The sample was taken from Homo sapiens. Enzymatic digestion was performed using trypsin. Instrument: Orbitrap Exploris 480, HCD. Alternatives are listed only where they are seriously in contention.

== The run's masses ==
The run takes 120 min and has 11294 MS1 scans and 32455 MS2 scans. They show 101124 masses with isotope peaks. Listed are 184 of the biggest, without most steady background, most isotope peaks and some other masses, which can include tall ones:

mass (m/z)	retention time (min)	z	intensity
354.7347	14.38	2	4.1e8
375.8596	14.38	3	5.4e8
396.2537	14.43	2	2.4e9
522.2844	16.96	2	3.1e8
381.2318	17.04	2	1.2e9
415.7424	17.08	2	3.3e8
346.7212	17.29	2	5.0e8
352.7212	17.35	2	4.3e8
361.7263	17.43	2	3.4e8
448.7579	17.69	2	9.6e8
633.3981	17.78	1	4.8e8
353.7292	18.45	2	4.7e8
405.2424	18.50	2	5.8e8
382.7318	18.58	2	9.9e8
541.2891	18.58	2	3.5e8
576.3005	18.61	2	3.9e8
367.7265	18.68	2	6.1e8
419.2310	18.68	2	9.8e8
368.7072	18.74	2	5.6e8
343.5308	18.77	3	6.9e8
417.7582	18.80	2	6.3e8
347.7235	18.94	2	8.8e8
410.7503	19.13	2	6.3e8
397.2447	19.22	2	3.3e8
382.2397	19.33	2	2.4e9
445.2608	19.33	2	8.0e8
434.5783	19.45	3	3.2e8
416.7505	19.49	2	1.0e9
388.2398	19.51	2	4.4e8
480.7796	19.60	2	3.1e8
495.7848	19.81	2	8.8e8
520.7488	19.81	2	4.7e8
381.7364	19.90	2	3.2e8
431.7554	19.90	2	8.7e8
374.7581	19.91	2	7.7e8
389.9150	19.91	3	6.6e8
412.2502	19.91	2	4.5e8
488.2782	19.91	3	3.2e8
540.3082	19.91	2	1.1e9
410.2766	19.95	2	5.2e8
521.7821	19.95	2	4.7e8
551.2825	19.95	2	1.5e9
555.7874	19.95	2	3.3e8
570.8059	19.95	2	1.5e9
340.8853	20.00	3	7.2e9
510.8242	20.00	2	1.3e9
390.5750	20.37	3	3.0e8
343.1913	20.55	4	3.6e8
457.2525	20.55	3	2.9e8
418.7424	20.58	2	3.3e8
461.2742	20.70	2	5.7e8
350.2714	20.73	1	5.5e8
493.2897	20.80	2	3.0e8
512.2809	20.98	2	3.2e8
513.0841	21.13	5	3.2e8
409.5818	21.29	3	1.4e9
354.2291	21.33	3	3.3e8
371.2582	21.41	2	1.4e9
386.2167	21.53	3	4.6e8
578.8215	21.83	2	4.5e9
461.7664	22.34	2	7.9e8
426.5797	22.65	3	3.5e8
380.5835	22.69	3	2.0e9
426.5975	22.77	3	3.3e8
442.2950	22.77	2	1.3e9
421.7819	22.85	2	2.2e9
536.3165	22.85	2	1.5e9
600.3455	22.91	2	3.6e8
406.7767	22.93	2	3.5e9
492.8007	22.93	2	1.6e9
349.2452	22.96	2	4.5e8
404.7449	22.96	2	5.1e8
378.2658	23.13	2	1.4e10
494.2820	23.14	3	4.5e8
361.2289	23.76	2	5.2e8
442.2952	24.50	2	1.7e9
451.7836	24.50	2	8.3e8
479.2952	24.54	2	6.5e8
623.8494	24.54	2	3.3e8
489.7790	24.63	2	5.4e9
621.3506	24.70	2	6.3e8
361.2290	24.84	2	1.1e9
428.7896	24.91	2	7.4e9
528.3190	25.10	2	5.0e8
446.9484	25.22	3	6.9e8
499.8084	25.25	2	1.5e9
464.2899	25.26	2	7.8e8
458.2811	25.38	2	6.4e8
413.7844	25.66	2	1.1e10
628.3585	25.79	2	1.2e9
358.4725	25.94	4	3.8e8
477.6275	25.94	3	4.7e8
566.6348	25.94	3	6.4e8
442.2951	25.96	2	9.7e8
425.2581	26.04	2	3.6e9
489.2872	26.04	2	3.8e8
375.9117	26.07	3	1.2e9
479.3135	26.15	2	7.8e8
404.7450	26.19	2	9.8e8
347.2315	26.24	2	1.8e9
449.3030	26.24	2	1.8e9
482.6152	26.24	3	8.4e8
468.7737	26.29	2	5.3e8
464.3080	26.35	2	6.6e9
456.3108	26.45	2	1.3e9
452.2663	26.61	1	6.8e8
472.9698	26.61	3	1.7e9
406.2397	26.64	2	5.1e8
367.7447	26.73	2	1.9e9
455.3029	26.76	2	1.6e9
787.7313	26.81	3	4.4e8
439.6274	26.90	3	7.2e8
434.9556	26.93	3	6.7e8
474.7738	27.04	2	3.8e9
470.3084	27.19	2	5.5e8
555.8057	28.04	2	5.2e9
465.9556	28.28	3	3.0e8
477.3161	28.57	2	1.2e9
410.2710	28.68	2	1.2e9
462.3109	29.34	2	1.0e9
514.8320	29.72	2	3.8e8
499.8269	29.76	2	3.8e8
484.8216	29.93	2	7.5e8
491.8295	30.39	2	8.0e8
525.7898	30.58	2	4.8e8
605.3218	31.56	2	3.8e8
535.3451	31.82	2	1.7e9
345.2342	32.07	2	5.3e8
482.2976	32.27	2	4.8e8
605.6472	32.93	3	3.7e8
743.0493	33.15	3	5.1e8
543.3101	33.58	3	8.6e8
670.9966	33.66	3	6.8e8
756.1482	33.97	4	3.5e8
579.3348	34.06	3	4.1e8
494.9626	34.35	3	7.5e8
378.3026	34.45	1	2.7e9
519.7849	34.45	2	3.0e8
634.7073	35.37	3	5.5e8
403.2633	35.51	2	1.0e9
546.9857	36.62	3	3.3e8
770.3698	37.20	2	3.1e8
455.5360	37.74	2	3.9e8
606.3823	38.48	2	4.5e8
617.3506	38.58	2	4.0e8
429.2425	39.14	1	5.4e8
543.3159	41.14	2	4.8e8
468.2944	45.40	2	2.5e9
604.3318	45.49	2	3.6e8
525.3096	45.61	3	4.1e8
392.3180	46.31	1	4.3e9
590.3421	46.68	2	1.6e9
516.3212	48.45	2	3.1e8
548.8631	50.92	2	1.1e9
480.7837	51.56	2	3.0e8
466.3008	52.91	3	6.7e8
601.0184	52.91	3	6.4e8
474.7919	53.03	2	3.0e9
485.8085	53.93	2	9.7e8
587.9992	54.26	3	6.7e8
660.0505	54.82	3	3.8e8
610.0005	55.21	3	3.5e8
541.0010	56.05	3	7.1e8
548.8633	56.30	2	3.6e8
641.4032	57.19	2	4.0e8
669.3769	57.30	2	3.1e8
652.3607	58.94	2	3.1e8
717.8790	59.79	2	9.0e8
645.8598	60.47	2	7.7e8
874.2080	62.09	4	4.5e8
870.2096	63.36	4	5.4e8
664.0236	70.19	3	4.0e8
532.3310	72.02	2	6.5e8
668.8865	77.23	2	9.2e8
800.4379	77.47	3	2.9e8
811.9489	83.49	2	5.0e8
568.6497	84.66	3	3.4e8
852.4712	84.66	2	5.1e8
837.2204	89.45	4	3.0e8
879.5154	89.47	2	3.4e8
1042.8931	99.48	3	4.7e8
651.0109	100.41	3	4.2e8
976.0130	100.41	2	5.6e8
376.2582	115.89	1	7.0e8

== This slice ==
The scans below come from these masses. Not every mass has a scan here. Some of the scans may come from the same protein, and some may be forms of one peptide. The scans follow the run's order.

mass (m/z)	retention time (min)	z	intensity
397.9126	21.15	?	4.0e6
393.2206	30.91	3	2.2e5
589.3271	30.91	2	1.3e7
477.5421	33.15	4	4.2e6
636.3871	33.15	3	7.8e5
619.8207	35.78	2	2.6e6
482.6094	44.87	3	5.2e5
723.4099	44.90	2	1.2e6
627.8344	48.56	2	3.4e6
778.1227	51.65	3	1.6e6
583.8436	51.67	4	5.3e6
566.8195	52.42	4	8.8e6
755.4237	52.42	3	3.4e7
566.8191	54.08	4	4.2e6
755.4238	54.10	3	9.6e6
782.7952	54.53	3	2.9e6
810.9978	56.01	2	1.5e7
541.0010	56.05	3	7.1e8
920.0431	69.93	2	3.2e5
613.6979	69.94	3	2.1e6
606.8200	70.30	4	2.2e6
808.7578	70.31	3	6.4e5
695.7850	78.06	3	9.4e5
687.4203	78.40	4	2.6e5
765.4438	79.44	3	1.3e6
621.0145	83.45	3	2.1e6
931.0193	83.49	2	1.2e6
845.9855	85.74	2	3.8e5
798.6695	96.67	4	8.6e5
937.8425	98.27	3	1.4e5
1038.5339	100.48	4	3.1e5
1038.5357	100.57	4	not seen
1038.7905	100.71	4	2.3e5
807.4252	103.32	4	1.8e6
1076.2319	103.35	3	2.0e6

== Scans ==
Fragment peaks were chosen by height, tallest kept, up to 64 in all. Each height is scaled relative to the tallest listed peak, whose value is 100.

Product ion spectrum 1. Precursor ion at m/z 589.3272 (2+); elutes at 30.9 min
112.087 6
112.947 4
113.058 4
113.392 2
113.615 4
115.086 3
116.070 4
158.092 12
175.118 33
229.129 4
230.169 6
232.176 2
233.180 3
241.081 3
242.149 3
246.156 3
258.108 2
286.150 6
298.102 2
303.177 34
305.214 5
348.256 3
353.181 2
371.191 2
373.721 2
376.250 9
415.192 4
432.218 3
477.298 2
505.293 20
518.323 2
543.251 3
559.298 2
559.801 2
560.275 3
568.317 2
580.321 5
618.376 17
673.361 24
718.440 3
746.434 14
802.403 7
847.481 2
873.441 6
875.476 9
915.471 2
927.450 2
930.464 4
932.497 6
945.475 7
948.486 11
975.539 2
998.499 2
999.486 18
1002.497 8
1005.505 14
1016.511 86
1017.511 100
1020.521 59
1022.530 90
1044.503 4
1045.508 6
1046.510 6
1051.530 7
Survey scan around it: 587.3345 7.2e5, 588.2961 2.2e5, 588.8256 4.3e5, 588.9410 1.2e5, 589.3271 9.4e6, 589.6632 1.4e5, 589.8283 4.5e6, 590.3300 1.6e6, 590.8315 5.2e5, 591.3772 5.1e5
Possible identities: {"[TMTpro]-AELQEGAR": "near certain, 99%"}
Source protein: Apolipoprotein A-I (APOA1, P02647)
Annotated peaks:
112.087 R-NH3 immonium
158.092 y1-NH3+
175.118 y1+
229.129 y2-NH3+
246.156 y2+
258.108 int. EGA
286.150 y3-NH3+
303.177 y3+
305.214 cleaved tag
348.256 a1+
353.181 int. ELQ-H2O
371.191 int. ELQ
376.250 b1+
415.192 y4-NH3+
432.218 y4+
477.298 a2+
505.293 b2+
543.251 y5-NH3+
560.275 y5+
580.321 p-H2O++
618.376 b3+
673.361 y6+
718.440 a4+
746.434 b4+
802.403 y7+
847.481 a5+
875.476 b5+
915.471 b6-NH3+
932.497 b6+

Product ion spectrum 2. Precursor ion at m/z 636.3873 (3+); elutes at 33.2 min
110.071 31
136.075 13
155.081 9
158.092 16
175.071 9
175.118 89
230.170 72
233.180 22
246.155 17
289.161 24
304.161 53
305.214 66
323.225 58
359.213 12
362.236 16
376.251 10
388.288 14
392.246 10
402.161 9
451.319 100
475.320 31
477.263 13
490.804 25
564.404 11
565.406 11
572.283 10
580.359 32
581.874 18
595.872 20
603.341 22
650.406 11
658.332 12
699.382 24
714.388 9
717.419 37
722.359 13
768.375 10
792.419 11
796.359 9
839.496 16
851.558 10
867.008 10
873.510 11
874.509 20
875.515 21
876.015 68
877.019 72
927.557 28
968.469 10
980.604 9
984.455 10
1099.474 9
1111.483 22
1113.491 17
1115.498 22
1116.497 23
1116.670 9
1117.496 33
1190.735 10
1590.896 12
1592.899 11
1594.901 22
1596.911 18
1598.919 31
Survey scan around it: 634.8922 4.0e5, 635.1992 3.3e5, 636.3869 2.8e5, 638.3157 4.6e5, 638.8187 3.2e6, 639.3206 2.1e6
Possible identities: {"[TMTpro]-K[TMTpro]NEPLHEK[TMTpro]": "near certain, 98%"}
Source protein: Leiomodin-1 (LMOD1, P29536)
Annotated peaks:
110.071 H immonium
305.214 cleaved tag
359.213 y3++
451.319 y1+
490.804 b3++
580.359 y2+
595.872 b5++
717.419 y3+
851.558 b2+
927.557 y5+
980.604 b3+
1190.735 b5+

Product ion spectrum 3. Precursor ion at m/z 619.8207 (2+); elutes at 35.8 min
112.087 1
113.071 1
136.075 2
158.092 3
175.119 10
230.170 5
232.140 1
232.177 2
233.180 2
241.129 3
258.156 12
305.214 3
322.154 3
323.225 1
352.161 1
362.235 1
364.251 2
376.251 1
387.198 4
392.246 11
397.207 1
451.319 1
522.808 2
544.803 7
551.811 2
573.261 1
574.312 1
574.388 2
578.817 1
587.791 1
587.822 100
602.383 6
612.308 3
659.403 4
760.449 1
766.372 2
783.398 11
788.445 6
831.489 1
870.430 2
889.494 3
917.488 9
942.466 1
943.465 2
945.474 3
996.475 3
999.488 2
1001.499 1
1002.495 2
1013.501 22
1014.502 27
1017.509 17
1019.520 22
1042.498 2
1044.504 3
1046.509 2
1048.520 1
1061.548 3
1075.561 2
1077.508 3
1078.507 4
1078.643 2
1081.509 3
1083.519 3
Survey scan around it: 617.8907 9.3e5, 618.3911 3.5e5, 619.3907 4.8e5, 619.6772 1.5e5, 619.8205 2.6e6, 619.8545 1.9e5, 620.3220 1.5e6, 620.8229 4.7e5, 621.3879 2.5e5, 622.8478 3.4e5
Possible identities: {"[TMTpro]-SPLGEEM[Oxidation]R": "near certain, 99%"}
Source protein: Apolipoprotein A-I (APOA1, P02647)
Annotated peaks:
112.087 R-NH3 immonium
158.092 y1-NH3+
175.119 y1+
258.156 y2-CH4SO+
305.214 cleaved tag
322.154 y2+
364.251 a1+
387.198 y3-CH4SO+
392.246 b1+
573.261 y5-CH4SO+
574.388 a3+
587.822 p-CH4SO++
602.383 b3+
659.403 b4+
760.449 a5+
783.398 y7-CH4SO+
788.445 b5+
889.494 a6+
917.488 b6+
1046.509 b7-H2O+

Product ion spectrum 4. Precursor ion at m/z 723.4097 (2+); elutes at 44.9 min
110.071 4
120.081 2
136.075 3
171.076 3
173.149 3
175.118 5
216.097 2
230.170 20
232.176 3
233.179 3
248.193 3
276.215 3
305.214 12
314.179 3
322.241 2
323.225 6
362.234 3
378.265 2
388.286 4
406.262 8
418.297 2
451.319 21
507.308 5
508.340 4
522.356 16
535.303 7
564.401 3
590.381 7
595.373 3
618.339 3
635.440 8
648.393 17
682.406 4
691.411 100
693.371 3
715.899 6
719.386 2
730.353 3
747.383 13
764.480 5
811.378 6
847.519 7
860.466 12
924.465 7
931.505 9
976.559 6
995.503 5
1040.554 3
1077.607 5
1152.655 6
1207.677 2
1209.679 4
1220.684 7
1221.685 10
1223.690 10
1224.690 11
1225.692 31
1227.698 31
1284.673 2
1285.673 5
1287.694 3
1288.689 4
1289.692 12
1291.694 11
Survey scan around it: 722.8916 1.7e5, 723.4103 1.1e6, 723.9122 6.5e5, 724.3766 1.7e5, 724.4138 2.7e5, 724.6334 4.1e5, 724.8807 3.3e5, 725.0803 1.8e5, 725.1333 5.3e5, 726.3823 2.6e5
Possible identities: {"[TMTpro]-TEM[Oxidation]EIAK[TMTpro]": "near certain, 99%"}
Source protein: Leiomodin-1 (LMOD1, P29536)
Annotated peaks:
305.214 cleaved tag
378.265 a1+
406.262 b1+
451.319 y1+
507.308 a2+
522.356 y2+
535.303 b2+
618.339 b3-CH4SO+
635.440 y3+
691.411 p-CH4SO++
747.383 b4-CH4SO+
764.480 y4+
811.378 b4+
847.519 y5-CH4SO+
860.466 b5-CH4SO+
924.465 b5+
931.505 b6-CH4SO+
976.559 y6-CH4SO+
995.503 b6+
1040.554 y6+

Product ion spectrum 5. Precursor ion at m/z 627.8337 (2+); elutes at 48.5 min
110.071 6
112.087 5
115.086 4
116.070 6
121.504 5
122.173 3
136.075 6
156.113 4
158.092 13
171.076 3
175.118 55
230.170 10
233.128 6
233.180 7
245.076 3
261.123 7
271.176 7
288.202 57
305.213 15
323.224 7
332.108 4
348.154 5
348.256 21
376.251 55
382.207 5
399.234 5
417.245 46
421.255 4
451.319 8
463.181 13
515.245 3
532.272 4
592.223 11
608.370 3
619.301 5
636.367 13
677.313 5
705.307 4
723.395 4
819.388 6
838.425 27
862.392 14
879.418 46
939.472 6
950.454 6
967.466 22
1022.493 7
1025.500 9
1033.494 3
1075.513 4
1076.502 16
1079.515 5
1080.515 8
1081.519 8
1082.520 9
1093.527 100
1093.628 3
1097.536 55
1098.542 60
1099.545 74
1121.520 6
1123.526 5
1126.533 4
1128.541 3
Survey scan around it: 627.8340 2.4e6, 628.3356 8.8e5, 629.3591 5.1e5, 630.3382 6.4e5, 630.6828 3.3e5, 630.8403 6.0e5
Possible identities: {"[TMTpro]-APYSDELR": "near certain, 99%"}
Source protein: Apolipoprotein A-I (APOA1, P02647)
Annotated peaks:
112.087 R-NH3 immonium
136.075 Y immonium
158.092 y1-NH3+
175.118 y1+
233.128 int. PY-CO
245.076 int. DE
261.123 int. PY
271.176 y2-NH3+
288.202 y2+
305.213 cleaved tag
332.108 int. SDE
348.154 int. PYS
348.256 a1+
376.251 b1+
399.234 y3-H2O+
417.245 y3+
463.181 int. PYSD
515.245 y4-NH3+
532.272 y4+
592.223 int. PYSDE
608.370 a3+
619.301 y5+
636.367 b3+
705.307 int. PYSDEL
723.395 b4+
838.425 b5+
862.392 y7-NH3+
879.418 y7+
939.472 a6+
967.466 b6+

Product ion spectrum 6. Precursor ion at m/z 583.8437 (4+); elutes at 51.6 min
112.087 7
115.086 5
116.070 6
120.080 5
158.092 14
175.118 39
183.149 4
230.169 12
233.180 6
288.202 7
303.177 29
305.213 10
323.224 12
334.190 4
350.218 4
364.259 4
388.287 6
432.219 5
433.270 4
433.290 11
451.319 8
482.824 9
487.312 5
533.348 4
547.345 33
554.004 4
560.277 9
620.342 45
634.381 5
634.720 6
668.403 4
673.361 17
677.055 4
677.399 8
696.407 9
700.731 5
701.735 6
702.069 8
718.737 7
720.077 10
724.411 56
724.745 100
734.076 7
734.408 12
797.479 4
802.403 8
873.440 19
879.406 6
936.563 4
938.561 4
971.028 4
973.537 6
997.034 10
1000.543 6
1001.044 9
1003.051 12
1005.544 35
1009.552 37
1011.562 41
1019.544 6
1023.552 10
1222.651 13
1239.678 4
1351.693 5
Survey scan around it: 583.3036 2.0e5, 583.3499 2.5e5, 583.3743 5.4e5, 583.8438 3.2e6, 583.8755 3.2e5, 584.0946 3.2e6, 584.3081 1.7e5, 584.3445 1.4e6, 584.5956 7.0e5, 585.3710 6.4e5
Compared with scan 1, this peptide measures about 1154.71 Da heavier. Shared peaks include that scan's y1+, y3+, y4+, y5+, y6+ and y7+.
Possible identities: {"[TMTpro]-QK[TMTpro]VEPLRAELQEGAR": "near certain, 99%"}
Source protein: Apolipoprotein A-I (APOA1, P02647)
Annotated peaks:
112.087 R-NH3 immonium
158.092 y1-NH3+
175.118 y1+
303.177 y3+
305.213 cleaved tag
432.219 y4+
433.270 b1+
433.290 b2++
482.824 b3++
487.312 b7+++
547.345 b4++
554.004 b9+++
560.277 y5+
620.342 y11++
634.381 b11+++
634.720 b11+++ M+1
673.361 y6+
677.399 b12+++
696.407 b13+++
802.403 y7+
873.440 y8+
1222.651 y11-NH3+
1239.678 y11+
1351.693 y12-NH3+

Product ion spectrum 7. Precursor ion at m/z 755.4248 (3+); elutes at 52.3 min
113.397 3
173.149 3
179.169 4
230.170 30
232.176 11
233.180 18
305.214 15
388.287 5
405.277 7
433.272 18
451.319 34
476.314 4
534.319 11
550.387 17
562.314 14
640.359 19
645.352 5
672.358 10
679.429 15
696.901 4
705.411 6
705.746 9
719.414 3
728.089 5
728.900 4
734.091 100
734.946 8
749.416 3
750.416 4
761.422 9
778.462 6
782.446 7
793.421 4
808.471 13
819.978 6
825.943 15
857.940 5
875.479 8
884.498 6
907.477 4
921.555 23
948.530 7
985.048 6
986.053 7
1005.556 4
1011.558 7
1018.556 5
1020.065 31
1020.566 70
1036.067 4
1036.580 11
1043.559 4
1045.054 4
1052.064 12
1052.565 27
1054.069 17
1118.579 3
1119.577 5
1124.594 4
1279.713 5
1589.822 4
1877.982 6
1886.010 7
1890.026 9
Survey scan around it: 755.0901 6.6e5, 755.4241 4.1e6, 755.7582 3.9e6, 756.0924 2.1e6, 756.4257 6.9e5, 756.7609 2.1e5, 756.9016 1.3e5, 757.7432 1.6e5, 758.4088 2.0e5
Possible identities: {"[TMTpro]-QEM[Oxidation]SK[TMTpro]DLEEVK[TMTpro]": "near certain, 99%"}
Source protein: Apolipoprotein A-I (APOA1, P02647)
Annotated peaks:
305.214 cleaved tag
405.277 a1+
433.272 b1+
451.319 y1+
534.319 a2+
550.387 y2+
562.314 b2+
645.352 b3-CH4SO+
672.358 b6++
679.429 y3+
728.900 b7++
734.091 p-CH4SO+++
734.946 y7++
749.416 p-H2O+++
778.462 y8++
793.421 b8++
808.471 y4+
857.940 b9++
907.477 b10++
921.555 y5+
1036.580 y6+
1279.713 b6-CH4SO+

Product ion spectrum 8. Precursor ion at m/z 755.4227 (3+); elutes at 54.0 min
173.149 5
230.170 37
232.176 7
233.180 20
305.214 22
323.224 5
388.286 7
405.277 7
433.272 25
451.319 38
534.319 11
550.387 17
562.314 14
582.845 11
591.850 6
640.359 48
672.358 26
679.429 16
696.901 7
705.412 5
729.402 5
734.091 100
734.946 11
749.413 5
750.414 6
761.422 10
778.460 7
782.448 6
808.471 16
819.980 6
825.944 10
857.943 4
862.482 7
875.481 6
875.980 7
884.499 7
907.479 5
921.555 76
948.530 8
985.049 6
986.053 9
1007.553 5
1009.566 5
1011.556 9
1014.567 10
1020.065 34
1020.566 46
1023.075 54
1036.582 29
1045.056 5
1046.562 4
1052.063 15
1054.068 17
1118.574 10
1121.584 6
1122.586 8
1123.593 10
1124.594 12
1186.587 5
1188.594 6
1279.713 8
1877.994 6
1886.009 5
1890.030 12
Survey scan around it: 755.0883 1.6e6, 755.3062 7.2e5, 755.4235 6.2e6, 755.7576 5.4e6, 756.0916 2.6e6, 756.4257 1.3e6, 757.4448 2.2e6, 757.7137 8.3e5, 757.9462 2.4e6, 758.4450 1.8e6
Same precursor as scan 7, but 2 min later. Recurring here: scan 7's y1+, y2+, y3+, y4+, y5+, y6+, y7++ and y8++.
Possible identities: {"[TMTpro]-QEM[Oxidation]SK[TMTpro]DLEEVK[TMTpro]": "near certain, 99%"}
Source protein: Apolipoprotein A-I (APOA1, P02647)
Annotated peaks:
305.214 cleaved tag
405.277 a1+
433.272 b1+
451.319 y1+
534.319 a2+
550.387 y2+
562.314 b2+
672.358 b6++
679.429 y3+
734.091 p-CH4SO+++
734.946 y7++
749.413 p-H2O+++
778.460 y8++
808.471 y4+
857.943 b9++
907.479 b10++
921.555 y5+
1036.582 y6+
1279.713 b6-CH4SO+

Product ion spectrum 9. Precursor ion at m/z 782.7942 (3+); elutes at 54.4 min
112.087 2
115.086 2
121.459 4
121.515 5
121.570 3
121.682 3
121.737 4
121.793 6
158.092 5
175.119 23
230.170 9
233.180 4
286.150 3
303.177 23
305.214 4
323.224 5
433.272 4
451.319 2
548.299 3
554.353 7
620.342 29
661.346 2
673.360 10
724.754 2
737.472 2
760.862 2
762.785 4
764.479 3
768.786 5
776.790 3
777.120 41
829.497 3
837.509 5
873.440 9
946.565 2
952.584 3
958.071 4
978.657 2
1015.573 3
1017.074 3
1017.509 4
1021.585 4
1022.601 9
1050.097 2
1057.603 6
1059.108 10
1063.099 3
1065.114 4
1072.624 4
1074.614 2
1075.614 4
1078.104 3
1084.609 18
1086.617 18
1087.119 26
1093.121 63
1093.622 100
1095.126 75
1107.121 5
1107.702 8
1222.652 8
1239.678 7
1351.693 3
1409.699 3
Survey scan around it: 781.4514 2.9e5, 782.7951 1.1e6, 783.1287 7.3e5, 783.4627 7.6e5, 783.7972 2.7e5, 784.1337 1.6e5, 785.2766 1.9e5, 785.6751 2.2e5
Possible identities: {"[TMTpro]-QK[TMTpro]VE[Methyl]PLRAELQEGAR": "long shot, 35%"}
Source protein: Apolipoprotein A-I (APOA1, P02647), if the peptide is right
Annotated peaks:
112.087 R-NH3 immonium
158.092 y1-NH3+
175.119 y1+
286.150 y3-NH3+
303.177 y3+
305.214 cleaved tag
433.272 b1+
554.353 b4++
620.342 y11++
673.360 y6+
737.472 b7++
764.479 b8-NH3++
776.790 p-H2O+++
777.120 p-NH3+++
837.509 b9++
873.440 y8+
1022.601 b12++
1107.702 b4+
1222.652 y11-NH3+
1239.678 y11+

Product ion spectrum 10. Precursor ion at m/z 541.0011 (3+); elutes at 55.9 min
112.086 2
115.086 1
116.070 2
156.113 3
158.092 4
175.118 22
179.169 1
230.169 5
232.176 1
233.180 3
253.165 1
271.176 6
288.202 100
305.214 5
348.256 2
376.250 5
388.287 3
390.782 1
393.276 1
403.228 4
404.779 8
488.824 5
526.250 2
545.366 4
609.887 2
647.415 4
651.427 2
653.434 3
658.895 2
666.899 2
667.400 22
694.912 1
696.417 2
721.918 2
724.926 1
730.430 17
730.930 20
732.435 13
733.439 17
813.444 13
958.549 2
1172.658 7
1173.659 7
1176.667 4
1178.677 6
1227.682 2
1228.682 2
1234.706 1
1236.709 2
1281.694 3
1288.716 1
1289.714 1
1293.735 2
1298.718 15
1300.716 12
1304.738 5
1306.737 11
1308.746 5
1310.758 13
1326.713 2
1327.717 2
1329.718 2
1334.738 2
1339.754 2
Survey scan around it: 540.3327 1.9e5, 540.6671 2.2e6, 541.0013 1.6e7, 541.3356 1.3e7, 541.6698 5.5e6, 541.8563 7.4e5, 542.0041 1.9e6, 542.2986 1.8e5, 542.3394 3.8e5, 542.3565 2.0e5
Possible identities: {"[TMTpro]-AK[TMTpro]PALEDLR": "near certain, 99%"}
Source protein: Apolipoprotein A-I (APOA1, P02647)
Annotated peaks:
112.086 R-NH3 immonium
158.092 y1-NH3+
175.118 y1+
271.176 y2-NH3+
288.202 y2+
305.214 cleaved tag
348.256 a1+
376.250 b1+
403.228 y3+
404.779 b2++
488.824 b4++
526.250 int. PALED
545.366 b5++
609.887 b6++
667.400 b7++
813.444 y7+

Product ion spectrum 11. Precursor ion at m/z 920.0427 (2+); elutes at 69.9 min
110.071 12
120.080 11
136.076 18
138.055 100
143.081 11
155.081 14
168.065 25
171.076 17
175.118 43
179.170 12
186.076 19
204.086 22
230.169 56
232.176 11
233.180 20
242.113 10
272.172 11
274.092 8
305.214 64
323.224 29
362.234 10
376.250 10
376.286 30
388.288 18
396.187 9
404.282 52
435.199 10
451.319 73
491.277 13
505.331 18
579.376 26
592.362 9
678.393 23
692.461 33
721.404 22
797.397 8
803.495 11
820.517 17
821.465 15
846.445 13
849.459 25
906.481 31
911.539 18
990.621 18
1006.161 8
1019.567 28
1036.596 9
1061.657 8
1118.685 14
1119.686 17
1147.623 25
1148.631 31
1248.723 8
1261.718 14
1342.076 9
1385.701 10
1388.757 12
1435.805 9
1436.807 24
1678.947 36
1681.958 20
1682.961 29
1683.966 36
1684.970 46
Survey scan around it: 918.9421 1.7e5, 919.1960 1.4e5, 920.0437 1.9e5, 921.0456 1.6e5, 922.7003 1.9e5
Possible identities: {"[TMTpro]-VTSEGAGLQLQK[TMTpro]": "near certain, 99%"}
Source protein: Lysosomal alpha-glucosidase (GAA, P10253)
Annotated peaks:
305.214 cleaved tag
376.286 a1+
404.282 b1+
451.319 y1+
505.331 b2+
579.376 y2+
592.362 b3+
692.461 y3+
721.404 b4+
803.495 y4-NH3+
820.517 y4+
821.465 a6+
849.459 b6+
906.481 b7+
911.539 p-NH3++
990.621 y6+
1019.567 b8+
1061.657 y7+
1118.685 y8+
1119.686 y8+ M+1
1147.623 b9+
1148.631 b9+ M+1
1388.757 b11+
1435.805 y11+

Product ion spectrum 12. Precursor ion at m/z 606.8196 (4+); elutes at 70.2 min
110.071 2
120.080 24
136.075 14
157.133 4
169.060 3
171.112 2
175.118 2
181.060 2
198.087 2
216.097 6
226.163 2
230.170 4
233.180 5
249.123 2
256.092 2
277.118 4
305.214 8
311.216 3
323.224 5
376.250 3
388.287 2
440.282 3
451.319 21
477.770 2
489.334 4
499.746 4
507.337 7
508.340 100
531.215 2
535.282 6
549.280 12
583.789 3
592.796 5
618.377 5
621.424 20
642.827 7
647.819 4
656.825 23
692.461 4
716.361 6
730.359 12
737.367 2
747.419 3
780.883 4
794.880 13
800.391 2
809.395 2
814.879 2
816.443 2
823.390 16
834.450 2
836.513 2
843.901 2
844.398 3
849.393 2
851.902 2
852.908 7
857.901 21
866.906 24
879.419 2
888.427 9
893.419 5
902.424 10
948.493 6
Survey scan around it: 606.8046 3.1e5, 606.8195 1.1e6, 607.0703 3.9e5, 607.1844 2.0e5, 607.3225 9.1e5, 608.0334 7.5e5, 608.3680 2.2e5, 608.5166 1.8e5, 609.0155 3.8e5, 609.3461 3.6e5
Possible identities: {"[TMTpro]-DSGRDYVSQFEGSALGK[TMTpro]": "near certain, 99%"}
Source protein: Apolipoprotein A-I (APOA1, P02647)
Annotated peaks:
120.080 F immonium
136.075 Y immonium
171.112 int. LG
198.087 int. SQ-H2O
216.097 int. SQ
226.163 y1++
249.123 int. FE-CO
277.118 int. FE
305.214 cleaved tag
311.216 y3++
451.319 y1+
499.746 b6++
508.340 y2+
549.280 b7++
583.789 b8-H2O++
592.796 b8++
621.424 y3+
647.819 b9-H2O++
656.825 b9++
692.461 y4+
730.359 b10++
794.880 b11++
814.879 b12-NH3++
823.390 b12++
836.513 y6+
857.901 b13-H2O++
866.906 b13++
893.419 b14-H2O++
902.424 b14++

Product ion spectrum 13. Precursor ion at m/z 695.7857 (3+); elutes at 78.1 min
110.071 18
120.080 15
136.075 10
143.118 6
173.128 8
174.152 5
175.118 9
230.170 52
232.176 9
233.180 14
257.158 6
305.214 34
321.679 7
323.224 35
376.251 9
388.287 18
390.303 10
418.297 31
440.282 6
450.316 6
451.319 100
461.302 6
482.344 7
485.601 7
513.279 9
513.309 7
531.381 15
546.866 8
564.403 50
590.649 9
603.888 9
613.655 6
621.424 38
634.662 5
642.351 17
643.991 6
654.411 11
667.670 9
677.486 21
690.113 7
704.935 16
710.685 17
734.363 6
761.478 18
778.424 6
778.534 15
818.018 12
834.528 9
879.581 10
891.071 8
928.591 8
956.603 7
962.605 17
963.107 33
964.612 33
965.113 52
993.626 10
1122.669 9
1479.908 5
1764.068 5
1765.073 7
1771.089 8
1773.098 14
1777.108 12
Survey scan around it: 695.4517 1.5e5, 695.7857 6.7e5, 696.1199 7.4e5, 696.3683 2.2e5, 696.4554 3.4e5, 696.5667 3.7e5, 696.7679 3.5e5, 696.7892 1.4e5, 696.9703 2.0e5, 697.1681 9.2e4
Possible identities: {"[TMTpro]-LLK[TMTpro]ENTTLLK[TMTpro]": "near certain, 99%"}
Source protein: Leiomodin-1 (LMOD1, P29536)
Annotated peaks:
305.214 cleaved tag
390.303 a1+
418.297 b1+
451.319 y1+
482.344 b3++
531.381 b2+
546.866 b4++
564.403 y2+
603.888 b5++
654.411 b6++
677.486 y3+
690.113 p-NH3+++
704.935 b7++
761.478 b8++
778.534 y4+
818.018 b9++
834.528 y9++
879.581 y5+
993.626 y6+
1122.669 y7+

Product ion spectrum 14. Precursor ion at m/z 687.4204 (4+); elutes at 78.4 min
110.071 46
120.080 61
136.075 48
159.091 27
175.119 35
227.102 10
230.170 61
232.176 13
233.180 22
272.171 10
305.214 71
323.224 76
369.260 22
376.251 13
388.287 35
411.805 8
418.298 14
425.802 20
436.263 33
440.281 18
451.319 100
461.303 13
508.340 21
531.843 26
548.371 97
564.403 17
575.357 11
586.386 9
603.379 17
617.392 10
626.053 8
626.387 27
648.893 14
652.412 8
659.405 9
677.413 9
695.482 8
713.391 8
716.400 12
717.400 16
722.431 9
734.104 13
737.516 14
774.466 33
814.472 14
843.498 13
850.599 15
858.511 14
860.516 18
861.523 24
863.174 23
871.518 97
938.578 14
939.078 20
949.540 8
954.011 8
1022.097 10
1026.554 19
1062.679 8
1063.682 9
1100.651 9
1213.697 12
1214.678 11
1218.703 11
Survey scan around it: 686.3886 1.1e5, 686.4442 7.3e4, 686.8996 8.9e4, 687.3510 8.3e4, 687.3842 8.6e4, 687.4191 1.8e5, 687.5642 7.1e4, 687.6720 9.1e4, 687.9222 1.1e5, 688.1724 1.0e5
Possible identities: {"[TMTpro]-K[TMTpro]LPDSFFK[TMTpro]PPEPK[TMTpro]": "near certain, 99%"}
Source protein: Transcriptional coactivator YAP1 (YAP1, P46937)
Annotated peaks:
120.080 F immonium
227.102 int. PE
305.214 cleaved tag
369.260 b1++
425.802 b2++
436.263 y5++
451.319 y1+
531.843 b4++
548.371 y2+
575.357 b5++
626.053 b8+++
648.893 b6++
652.412 y6++
659.405 y3-H2O+
677.413 y3+
722.431 b7++
737.516 b1+
774.466 y4+
814.472 int. SFFK[TMTpro]
850.599 b2+
871.518 y5+
938.578 b8++
939.078 b8++ M+1
1026.554 int. PDSFFK[TMTpro]
1062.679 b4+
1063.682 b4+ M+1

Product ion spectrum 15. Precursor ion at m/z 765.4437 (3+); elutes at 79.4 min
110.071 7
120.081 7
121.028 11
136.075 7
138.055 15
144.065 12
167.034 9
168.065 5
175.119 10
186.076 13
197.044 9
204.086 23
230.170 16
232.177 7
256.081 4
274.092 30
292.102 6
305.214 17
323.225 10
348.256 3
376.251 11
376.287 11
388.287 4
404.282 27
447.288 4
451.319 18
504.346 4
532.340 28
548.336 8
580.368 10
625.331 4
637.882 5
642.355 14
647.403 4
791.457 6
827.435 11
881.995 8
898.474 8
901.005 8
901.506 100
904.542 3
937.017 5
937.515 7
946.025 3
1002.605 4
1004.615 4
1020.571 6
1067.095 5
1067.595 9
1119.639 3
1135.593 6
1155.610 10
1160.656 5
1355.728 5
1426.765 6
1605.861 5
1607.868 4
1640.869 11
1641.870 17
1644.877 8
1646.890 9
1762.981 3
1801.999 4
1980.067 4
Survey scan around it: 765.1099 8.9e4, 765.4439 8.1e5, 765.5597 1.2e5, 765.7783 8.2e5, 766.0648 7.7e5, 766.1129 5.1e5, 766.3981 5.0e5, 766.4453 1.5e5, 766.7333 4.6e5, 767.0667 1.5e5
Possible identities: {"[TMTpro]-VQPYLDDFQ[Deamidated]K[TMTpro]K[TMTpro]": "very likely, 95%"}
Source protein: Apolipoprotein A-I (APOA1, P02647)
Annotated peaks:
120.081 F immonium
136.075 Y immonium
305.214 cleaved tag
376.287 a1+
404.282 b1+
451.319 y1+
504.346 a2+
532.340 b2+
580.368 y4++
637.882 y5++
881.995 y9++
937.017 y10-H2O++
937.515 y10-NH3++
946.025 y10++
1020.571 b6+
1135.593 b7+
1762.981 y9+

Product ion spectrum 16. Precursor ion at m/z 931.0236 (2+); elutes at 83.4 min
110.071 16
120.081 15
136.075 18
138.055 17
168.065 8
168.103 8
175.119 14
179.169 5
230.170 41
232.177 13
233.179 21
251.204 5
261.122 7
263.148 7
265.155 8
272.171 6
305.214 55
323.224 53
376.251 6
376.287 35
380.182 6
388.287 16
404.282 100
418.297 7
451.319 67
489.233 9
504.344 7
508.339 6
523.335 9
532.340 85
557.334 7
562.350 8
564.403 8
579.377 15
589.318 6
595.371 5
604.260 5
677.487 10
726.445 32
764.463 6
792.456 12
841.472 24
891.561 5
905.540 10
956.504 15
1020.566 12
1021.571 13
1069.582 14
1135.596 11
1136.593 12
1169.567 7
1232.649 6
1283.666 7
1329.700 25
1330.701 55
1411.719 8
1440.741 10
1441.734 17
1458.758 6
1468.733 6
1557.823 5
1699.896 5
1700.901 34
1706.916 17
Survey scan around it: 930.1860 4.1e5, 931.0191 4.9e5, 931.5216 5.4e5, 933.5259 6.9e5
Against scan 15, the neutral mass is about 433.28 Da lighter. The peaks in common include scan 15's b1+, b2+, b6+, b7+ and y1+. Shifted by that mass: scan 15's y9+ to 1329.700 (y8+ here).
Possible identities: {"[TMTpro]-VQPYLDDFQK[TMTpro]": "near certain, 99%"}
Source protein: Apolipoprotein A-I (APOA1, P02647)
Annotated peaks:
120.081 F immonium
136.075 Y immonium
261.122 int. PY
305.214 cleaved tag
376.287 a1+
404.282 b1+
451.319 y1+
489.233 int. PYLD
504.344 a2+
532.340 b2+
562.350 y2-NH3+
579.377 y2+
604.260 int. PYLDD
726.445 y3+
764.463 a4+
792.456 b4+
841.472 y4+
905.540 b5+
956.504 y5+
1020.566 b6+
1021.571 b6+ M+1
1069.582 y6+
1135.596 b7+
1136.593 b7+ M+1
1232.649 y7+
1329.700 y8+
1440.741 y9-NH3+
1441.734 y9-NH3+ M+1

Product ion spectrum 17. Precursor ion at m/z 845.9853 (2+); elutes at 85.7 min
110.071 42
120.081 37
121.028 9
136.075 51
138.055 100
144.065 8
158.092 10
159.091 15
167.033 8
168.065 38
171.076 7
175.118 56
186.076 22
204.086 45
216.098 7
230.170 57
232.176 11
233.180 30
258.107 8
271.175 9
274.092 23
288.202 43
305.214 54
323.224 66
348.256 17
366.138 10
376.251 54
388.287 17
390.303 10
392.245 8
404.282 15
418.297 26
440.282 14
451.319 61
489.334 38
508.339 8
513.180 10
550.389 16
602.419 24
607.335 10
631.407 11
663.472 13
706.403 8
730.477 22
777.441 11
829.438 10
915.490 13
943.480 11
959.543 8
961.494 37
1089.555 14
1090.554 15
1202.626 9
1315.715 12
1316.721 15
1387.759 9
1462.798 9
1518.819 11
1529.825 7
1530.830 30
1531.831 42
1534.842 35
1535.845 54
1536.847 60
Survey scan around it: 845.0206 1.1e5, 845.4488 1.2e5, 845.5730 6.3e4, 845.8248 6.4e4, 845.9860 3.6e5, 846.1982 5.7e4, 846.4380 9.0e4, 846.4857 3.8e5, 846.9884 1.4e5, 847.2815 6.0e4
Possible identities: {"[TMTpro]-ALLQN[Deamidated]NTLTELR": "toss-up, 55%", "[TMTpro]-ALLQNN[Deamidated]TLTELR": "toss-up, 40%"}
The site of the modification is ambiguous.
Source protein: Leiomodin-1 (LMOD1, P29536)
Annotated peaks for the first candidate:
158.092 y1-NH3+
175.118 y1+
271.175 y2-NH3+
288.202 y2+
305.214 cleaved tag
348.256 a1+
376.251 b1+
489.334 b2+
602.419 b3+
730.477 b4+
829.438 y7-NH3+
943.480 y8-H2O+
959.543 b6+
961.494 y8+
1089.555 y9+
1090.554 y9+ M+1
1202.626 y10+
1315.715 y11+
1316.721 y11+ M+1

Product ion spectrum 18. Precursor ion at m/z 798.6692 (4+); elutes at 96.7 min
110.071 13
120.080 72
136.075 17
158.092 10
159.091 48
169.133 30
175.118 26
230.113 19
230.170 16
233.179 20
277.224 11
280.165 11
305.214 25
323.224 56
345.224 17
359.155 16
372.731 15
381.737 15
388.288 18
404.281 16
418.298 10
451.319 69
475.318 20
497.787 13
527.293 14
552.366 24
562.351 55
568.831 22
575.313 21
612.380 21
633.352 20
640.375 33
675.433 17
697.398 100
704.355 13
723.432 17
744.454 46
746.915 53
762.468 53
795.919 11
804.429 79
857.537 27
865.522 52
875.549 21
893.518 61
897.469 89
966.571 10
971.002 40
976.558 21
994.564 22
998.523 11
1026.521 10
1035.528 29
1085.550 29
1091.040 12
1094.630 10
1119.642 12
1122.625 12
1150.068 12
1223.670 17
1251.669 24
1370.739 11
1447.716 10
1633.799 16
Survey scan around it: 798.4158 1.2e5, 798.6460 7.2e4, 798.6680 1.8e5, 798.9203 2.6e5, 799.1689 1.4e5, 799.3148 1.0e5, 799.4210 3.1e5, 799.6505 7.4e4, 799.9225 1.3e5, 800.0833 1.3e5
Possible identities: {"LREQLGPVTQEFWDNLEK[TMTpro]ETEGLR": "near certain, 99%"}
Source protein: Apolipoprotein A-I (APOA1, P02647)
Annotated peaks:
120.080 F immonium
158.092 y1-NH3+
159.091 W immonium
175.118 y1+
230.113 int. TQ
305.214 cleaved tag
345.224 y3+
359.155 int. TQE
497.787 b9++
527.293 b4+
562.351 int. EK[TMTpro]
568.831 y7++
575.313 y5+
612.380 a5+
633.352 y8++
640.375 b5+
675.433 int. LEK[TMTpro]
697.398 b6+
704.355 y6+
746.915 y10++
795.919 y11-NH3++
804.429 y11++
865.522 a8+
893.518 b8+
897.469 y12++
966.571 a9+
971.002 y13++
976.558 b9-H2O+
994.564 b9+
1026.521 y14-H2O++
1035.528 y14++
1091.040 y15-NH3++
1094.630 a10+
1122.625 b10+
1150.068 y16++
1223.670 a11+
1251.669 b11+

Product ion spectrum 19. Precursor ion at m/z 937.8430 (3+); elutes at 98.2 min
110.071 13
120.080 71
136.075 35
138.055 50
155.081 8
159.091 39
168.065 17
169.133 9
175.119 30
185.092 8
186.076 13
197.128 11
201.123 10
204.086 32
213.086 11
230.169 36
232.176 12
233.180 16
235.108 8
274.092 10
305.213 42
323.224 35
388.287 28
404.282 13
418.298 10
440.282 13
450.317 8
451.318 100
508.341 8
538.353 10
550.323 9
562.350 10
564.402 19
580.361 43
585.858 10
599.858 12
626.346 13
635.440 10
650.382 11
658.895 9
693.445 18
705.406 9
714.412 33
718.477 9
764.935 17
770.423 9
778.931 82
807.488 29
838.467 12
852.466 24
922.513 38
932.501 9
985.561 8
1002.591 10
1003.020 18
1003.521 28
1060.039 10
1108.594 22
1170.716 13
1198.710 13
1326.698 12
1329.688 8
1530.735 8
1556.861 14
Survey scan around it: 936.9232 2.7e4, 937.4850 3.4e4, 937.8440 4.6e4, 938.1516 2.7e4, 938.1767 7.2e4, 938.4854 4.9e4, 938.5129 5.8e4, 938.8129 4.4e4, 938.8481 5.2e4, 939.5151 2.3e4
Possible identities: {"[TMTpro]-LREQ[Deamidated]LGPVTQEFWDNLEK[TMTpro]": "very likely, 95%"}
Source protein: Apolipoprotein A-I (APOA1, P02647)
Annotated peaks:
120.080 F immonium
155.081 int. GP
159.091 W immonium
169.133 int. PV-CO
197.128 int. PV
201.123 int. VT
305.213 cleaved tag
418.298 b1+
451.318 y1+
550.323 b7++
562.350 y2-H2O+
580.361 y2+
599.858 b8++
650.382 b9++
693.445 y3+
705.406 b10-H2O++
714.412 b10++
770.423 b11-NH3++
778.931 b11++
807.488 y4+
852.466 b12++
922.513 y5+
985.561 b6-NH3+
1002.591 b6+
1003.020 b14++
1003.521 b14++ M+1
1060.039 b15++
1108.594 y6+
1170.716 a8+
1198.710 b8+
1556.861 b11+

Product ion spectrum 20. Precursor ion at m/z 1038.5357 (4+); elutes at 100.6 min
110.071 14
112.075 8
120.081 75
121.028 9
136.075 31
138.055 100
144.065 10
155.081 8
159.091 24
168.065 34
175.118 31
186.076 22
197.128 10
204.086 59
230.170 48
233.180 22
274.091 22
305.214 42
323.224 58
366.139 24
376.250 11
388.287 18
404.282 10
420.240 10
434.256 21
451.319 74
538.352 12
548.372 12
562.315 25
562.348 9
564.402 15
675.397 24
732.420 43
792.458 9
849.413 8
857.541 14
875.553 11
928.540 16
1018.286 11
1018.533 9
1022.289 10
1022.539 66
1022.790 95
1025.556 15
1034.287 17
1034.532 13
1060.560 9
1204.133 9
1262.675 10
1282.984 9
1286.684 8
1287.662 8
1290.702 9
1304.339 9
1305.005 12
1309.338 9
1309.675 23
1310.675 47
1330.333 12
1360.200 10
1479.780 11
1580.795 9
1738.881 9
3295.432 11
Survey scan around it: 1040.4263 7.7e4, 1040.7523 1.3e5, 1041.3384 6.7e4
Possible identities: {"[TMTpro]-EQLGPVTQEFWDN[Deamidated]LEK[TMTpro]ETEGLRQEM[Oxidation]SK[TMTpro]": "toss-up, 55%", "[TMTpro]-EQLGPVTQ[Deamidated]EFWDNLEK[TMTpro]ETEGLRQEM[Oxidation]SK[TMTpro]": "long shot, 15%", "[TMTpro]-EQLGPVTQEFWDNLEK[TMTpro]ETEGLRQ[Deamidated]EM[Oxidation]SK[TMTpro]": "long shot, 15%"}
The site of the modification is ambiguous.
Source protein: Apolipoprotein A-I (APOA1, P02647), if the peptide is right
Annotated peaks for the first candidate:
120.081 F immonium
159.091 W immonium
305.214 cleaved tag
434.256 b1+
451.319 y1+
538.352 y2+
562.315 b2+
675.397 b3+
732.420 b4+
928.540 b6+
1022.539 p-CH4SO++++
1022.790 p-CH4SO++++ M+1
1034.287 p-NH3++++
1034.532 p-NH3++++ M+1
1286.684 b9+
1738.881 y24++

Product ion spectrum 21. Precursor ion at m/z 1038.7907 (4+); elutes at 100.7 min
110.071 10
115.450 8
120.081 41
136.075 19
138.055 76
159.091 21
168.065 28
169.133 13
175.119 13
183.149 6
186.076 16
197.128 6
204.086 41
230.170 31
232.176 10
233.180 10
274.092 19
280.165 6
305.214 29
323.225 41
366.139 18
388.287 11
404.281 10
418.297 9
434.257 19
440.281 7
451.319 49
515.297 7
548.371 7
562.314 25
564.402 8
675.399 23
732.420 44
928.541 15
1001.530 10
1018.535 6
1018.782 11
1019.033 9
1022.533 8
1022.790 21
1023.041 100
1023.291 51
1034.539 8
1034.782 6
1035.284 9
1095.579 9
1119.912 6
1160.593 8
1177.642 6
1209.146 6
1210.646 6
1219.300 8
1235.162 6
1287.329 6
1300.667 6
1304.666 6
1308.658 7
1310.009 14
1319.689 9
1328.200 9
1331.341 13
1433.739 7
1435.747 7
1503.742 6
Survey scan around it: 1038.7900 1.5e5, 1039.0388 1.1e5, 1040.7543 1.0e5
Possible identities: {"[TMTpro]-EQLGPVTQEFWDNLEK[TMTpro]ETEGLRQ[Deamidated]EM[Oxidation]SK[TMTpro] selected as M+1": "toss-up, 55%", "[TMTpro]-EQLGPVTQEFWDN[Deamidated]LEK[TMTpro]ETEGLRQEM[Oxidation]SK[TMTpro] selected as M+1": "long shot, 30%"}
Source protein: Apolipoprotein A-I (APOA1, P02647)
Annotated peaks for the first candidate:
120.081 F immonium
159.091 W immonium
305.214 cleaved tag
434.257 b1+
451.319 y1+
562.314 b2+
675.399 b3+
732.420 b4+
928.541 b6+
1022.533 p-CH4SO++++
1022.790 p-CH4SO++++ M+1
1095.579 y13++
1209.146 y15++

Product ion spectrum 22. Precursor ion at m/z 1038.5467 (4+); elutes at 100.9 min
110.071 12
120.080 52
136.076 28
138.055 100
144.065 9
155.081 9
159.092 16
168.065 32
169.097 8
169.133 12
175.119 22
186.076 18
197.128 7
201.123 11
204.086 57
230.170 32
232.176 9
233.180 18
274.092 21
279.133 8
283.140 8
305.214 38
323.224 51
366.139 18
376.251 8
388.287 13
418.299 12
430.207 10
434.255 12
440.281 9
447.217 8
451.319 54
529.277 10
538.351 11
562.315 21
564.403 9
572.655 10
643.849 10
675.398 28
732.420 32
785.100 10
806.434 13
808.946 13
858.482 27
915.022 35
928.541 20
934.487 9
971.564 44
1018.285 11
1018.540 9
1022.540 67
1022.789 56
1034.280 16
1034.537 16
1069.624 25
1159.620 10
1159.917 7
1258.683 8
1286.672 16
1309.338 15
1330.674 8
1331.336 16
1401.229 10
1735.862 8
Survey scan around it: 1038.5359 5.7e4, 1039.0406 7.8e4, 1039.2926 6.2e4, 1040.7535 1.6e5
Possible identities: {"[TMTpro]-EQLGPVTQEFWDNLEK[TMTpro]ETEGLRQEM[Oxidation]SK[TMTpro] selected as M+1": "likely, 75%", "[TMTpro]-EQLGPVTQEFW[Oxidation]DNLEK[TMTpro]ETEGLRQEMSK[TMTpro] selected as M+1": "long shot, 10%"}
The site of the modification is ambiguous.
Source protein: Apolipoprotein A-I (APOA1, P02647)
Annotated peaks for the first candidate:
120.080 F immonium
159.092 W immonium
305.214 cleaved tag
434.255 b1+
451.319 y1+
538.351 y2+
562.315 b2+
675.398 b3+
732.420 b4+
928.541 b6+

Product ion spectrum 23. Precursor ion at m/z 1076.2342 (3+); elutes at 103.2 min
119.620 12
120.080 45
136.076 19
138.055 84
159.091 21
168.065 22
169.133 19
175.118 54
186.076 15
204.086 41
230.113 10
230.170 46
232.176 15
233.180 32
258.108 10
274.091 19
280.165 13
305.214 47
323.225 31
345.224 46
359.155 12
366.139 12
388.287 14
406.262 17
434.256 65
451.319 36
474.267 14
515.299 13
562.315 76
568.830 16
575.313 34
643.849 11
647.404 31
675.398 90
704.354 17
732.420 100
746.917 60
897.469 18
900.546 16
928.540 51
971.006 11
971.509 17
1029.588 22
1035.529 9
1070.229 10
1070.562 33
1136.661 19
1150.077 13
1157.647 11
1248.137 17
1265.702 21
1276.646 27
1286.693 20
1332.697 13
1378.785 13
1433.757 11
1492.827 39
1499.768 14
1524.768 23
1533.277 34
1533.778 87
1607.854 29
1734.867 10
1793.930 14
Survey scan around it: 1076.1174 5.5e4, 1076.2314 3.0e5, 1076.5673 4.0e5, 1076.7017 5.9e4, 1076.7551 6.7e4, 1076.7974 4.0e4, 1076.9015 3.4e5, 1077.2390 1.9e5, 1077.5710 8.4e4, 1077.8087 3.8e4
Compared with scan 18, this peptide measures about 35.03 Da heavier. Recurring here: that scan's y5+, y6+, y7++, y10++, y12++, y13++, y14++ and y16++. Moved by the same mass: scan 18's b4+ to 562.315 (b2+ here), b5+ to 675.398 (b3+ here), b6+ to 732.420 (b4+ here), b8+ to 928.540 (b6+ here), b9+ to 1029.588 (b7+ here).
Possible identities: {"[TMTpro]-EQLGPVTQEFWDNLEK[TMTpro]ETEGLR": "near certain, 99%"}
Source protein: Apolipoprotein A-I (APOA1, P02647)
Annotated peaks:
120.080 F immonium
159.091 W immonium
175.118 y1+
230.113 int. TQ
258.108 int. QE
305.214 cleaved tag
345.224 y3+
359.155 int. TQE
406.262 a1+
434.256 b1+
474.267 y4+
562.315 b2+
568.830 y7++
575.313 y5+
647.404 a3+
675.398 b3+
704.354 y6+
732.420 b4+
746.917 y10++
897.469 y12++
900.546 a6+
928.540 b6+
971.006 y13++
971.509 y13++ M+1
1029.588 b7+
1035.529 y14++
1070.229 p-H2O+++
1070.562 p-NH3+++
1136.661 y7+
1150.077 y16++
1157.647 b8+
1248.137 y18++
1265.702 y8+
1276.646 y19++
1286.693 b9+
1378.785 y9+
1433.757 b10+
1492.827 y10+
1607.854 y11+
1734.867 b12+
1793.930 y12+

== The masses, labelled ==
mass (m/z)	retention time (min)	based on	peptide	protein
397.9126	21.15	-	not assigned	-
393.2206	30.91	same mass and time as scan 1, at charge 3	[TMTpro]-AELQEGAR	APOA1
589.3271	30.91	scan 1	[TMTpro]-AELQEGAR	APOA1
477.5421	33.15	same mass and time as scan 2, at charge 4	[TMTpro]-K[TMTpro]NEPLHEK[TMTpro]	LMOD1
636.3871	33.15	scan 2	[TMTpro]-K[TMTpro]NEPLHEK[TMTpro]	LMOD1
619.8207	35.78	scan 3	[TMTpro]-SPLGEEM[Oxidation]R	APOA1
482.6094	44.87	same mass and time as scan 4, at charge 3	[TMTpro]-TEM[Oxidation]EIAK[TMTpro]	LMOD1
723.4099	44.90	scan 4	[TMTpro]-TEM[Oxidation]EIAK[TMTpro]	LMOD1
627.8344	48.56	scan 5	[TMTpro]-APYSDELR	APOA1
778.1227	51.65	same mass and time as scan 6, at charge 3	[TMTpro]-QK[TMTpro]VEPLRAELQEGAR	APOA1
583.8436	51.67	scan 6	[TMTpro]-QK[TMTpro]VEPLRAELQEGAR	APOA1
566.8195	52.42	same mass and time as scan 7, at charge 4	[TMTpro]-QEM[Oxidation]SK[TMTpro]DLEEVK[TMTpro]	APOA1
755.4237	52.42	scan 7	[TMTpro]-QEM[Oxidation]SK[TMTpro]DLEEVK[TMTpro]	APOA1
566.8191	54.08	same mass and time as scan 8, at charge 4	[TMTpro]-QEM[Oxidation]SK[TMTpro]DLEEVK[TMTpro]	APOA1
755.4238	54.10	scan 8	[TMTpro]-QEM[Oxidation]SK[TMTpro]DLEEVK[TMTpro]	APOA1
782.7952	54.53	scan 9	[TMTpro]-QK[TMTpro]VE[Methyl]PLRAELQEGAR (only a guess)	APOA1, if the peptide is right
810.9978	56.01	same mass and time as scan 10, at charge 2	[TMTpro]-AK[TMTpro]PALEDLR	APOA1
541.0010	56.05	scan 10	[TMTpro]-AK[TMTpro]PALEDLR	APOA1
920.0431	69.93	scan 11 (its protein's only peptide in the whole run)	[TMTpro]-VTSEGAGLQLQK[TMTpro]	GAA (rests on one peptide)
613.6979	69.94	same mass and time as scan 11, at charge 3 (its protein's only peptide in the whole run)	[TMTpro]-VTSEGAGLQLQK[TMTpro]	GAA (rests on one peptide)
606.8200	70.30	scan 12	[TMTpro]-DSGRDYVSQFEGSALGK[TMTpro]	APOA1
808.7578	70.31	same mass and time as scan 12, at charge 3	[TMTpro]-DSGRDYVSQFEGSALGK[TMTpro]	APOA1
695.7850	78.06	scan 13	[TMTpro]-LLK[TMTpro]ENTTLLK[TMTpro]	LMOD1
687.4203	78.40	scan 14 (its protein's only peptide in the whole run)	[TMTpro]-K[TMTpro]LPDSFFK[TMTpro]PPEPK[TMTpro]	YAP1 (rests on one peptide)
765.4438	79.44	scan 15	[TMTpro]-VQPYLDDFQ[Deamidated]K[TMTpro]K[TMTpro]	APOA1
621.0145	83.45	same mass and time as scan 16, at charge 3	[TMTpro]-VQPYLDDFQK[TMTpro]	APOA1
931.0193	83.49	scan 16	[TMTpro]-VQPYLDDFQK[TMTpro]	APOA1
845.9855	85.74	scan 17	[TMTpro]-ALLQN[Deamidated]NTLTELR (site uncertain)	LMOD1
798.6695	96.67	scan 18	LREQLGPVTQEFWDNLEK[TMTpro]ETEGLR	APOA1
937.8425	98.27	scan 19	[TMTpro]-LREQ[Deamidated]LGPVTQEFWDNLEK[TMTpro]	APOA1
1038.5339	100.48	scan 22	[TMTpro]-EQLGPVTQEFWDNLEK[TMTpro]ETEGLRQEM[Oxidation]SK[TMTpro] selected as M+1 (site uncertain)	APOA1
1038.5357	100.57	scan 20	[TMTpro]-EQLGPVTQEFWDN[Deamidated]LEK[TMTpro]ETEGLRQEM[Oxidation]SK[TMTpro] (uncertain)	APOA1, if the peptide is right
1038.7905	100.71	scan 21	[TMTpro]-EQLGPVTQEFWDNLEK[TMTpro]ETEGLRQ[Deamidated]EM[Oxidation]SK[TMTpro] selected as M+1 (uncertain)	APOA1
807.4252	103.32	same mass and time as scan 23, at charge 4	[TMTpro]-EQLGPVTQEFWDNLEK[TMTpro]ETEGLR	APOA1
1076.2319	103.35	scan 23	[TMTpro]-EQLGPVTQEFWDNLEK[TMTpro]ETEGLR	APOA1

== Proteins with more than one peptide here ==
- Scans 1, 3, 5, 6, 7, 8, 10, 12, 15, 16, 18, 19, 21, 22 and 23: 13 peptides of Apolipoprotein A-I (APOA1, P02647). These scans cover residues 48-64, 84-118, 121-131, 141-155, 166-173, 188-195 and 231-239 of its 267 residues. Scans 9 and 20 may belong here too.
- Scans 2, 4, 13 and 17: 4 peptides of Leiomodin-1 (LMOD1, P29536). These scans cover residues 273-280, 410-421 and 433-449 of its 600 residues.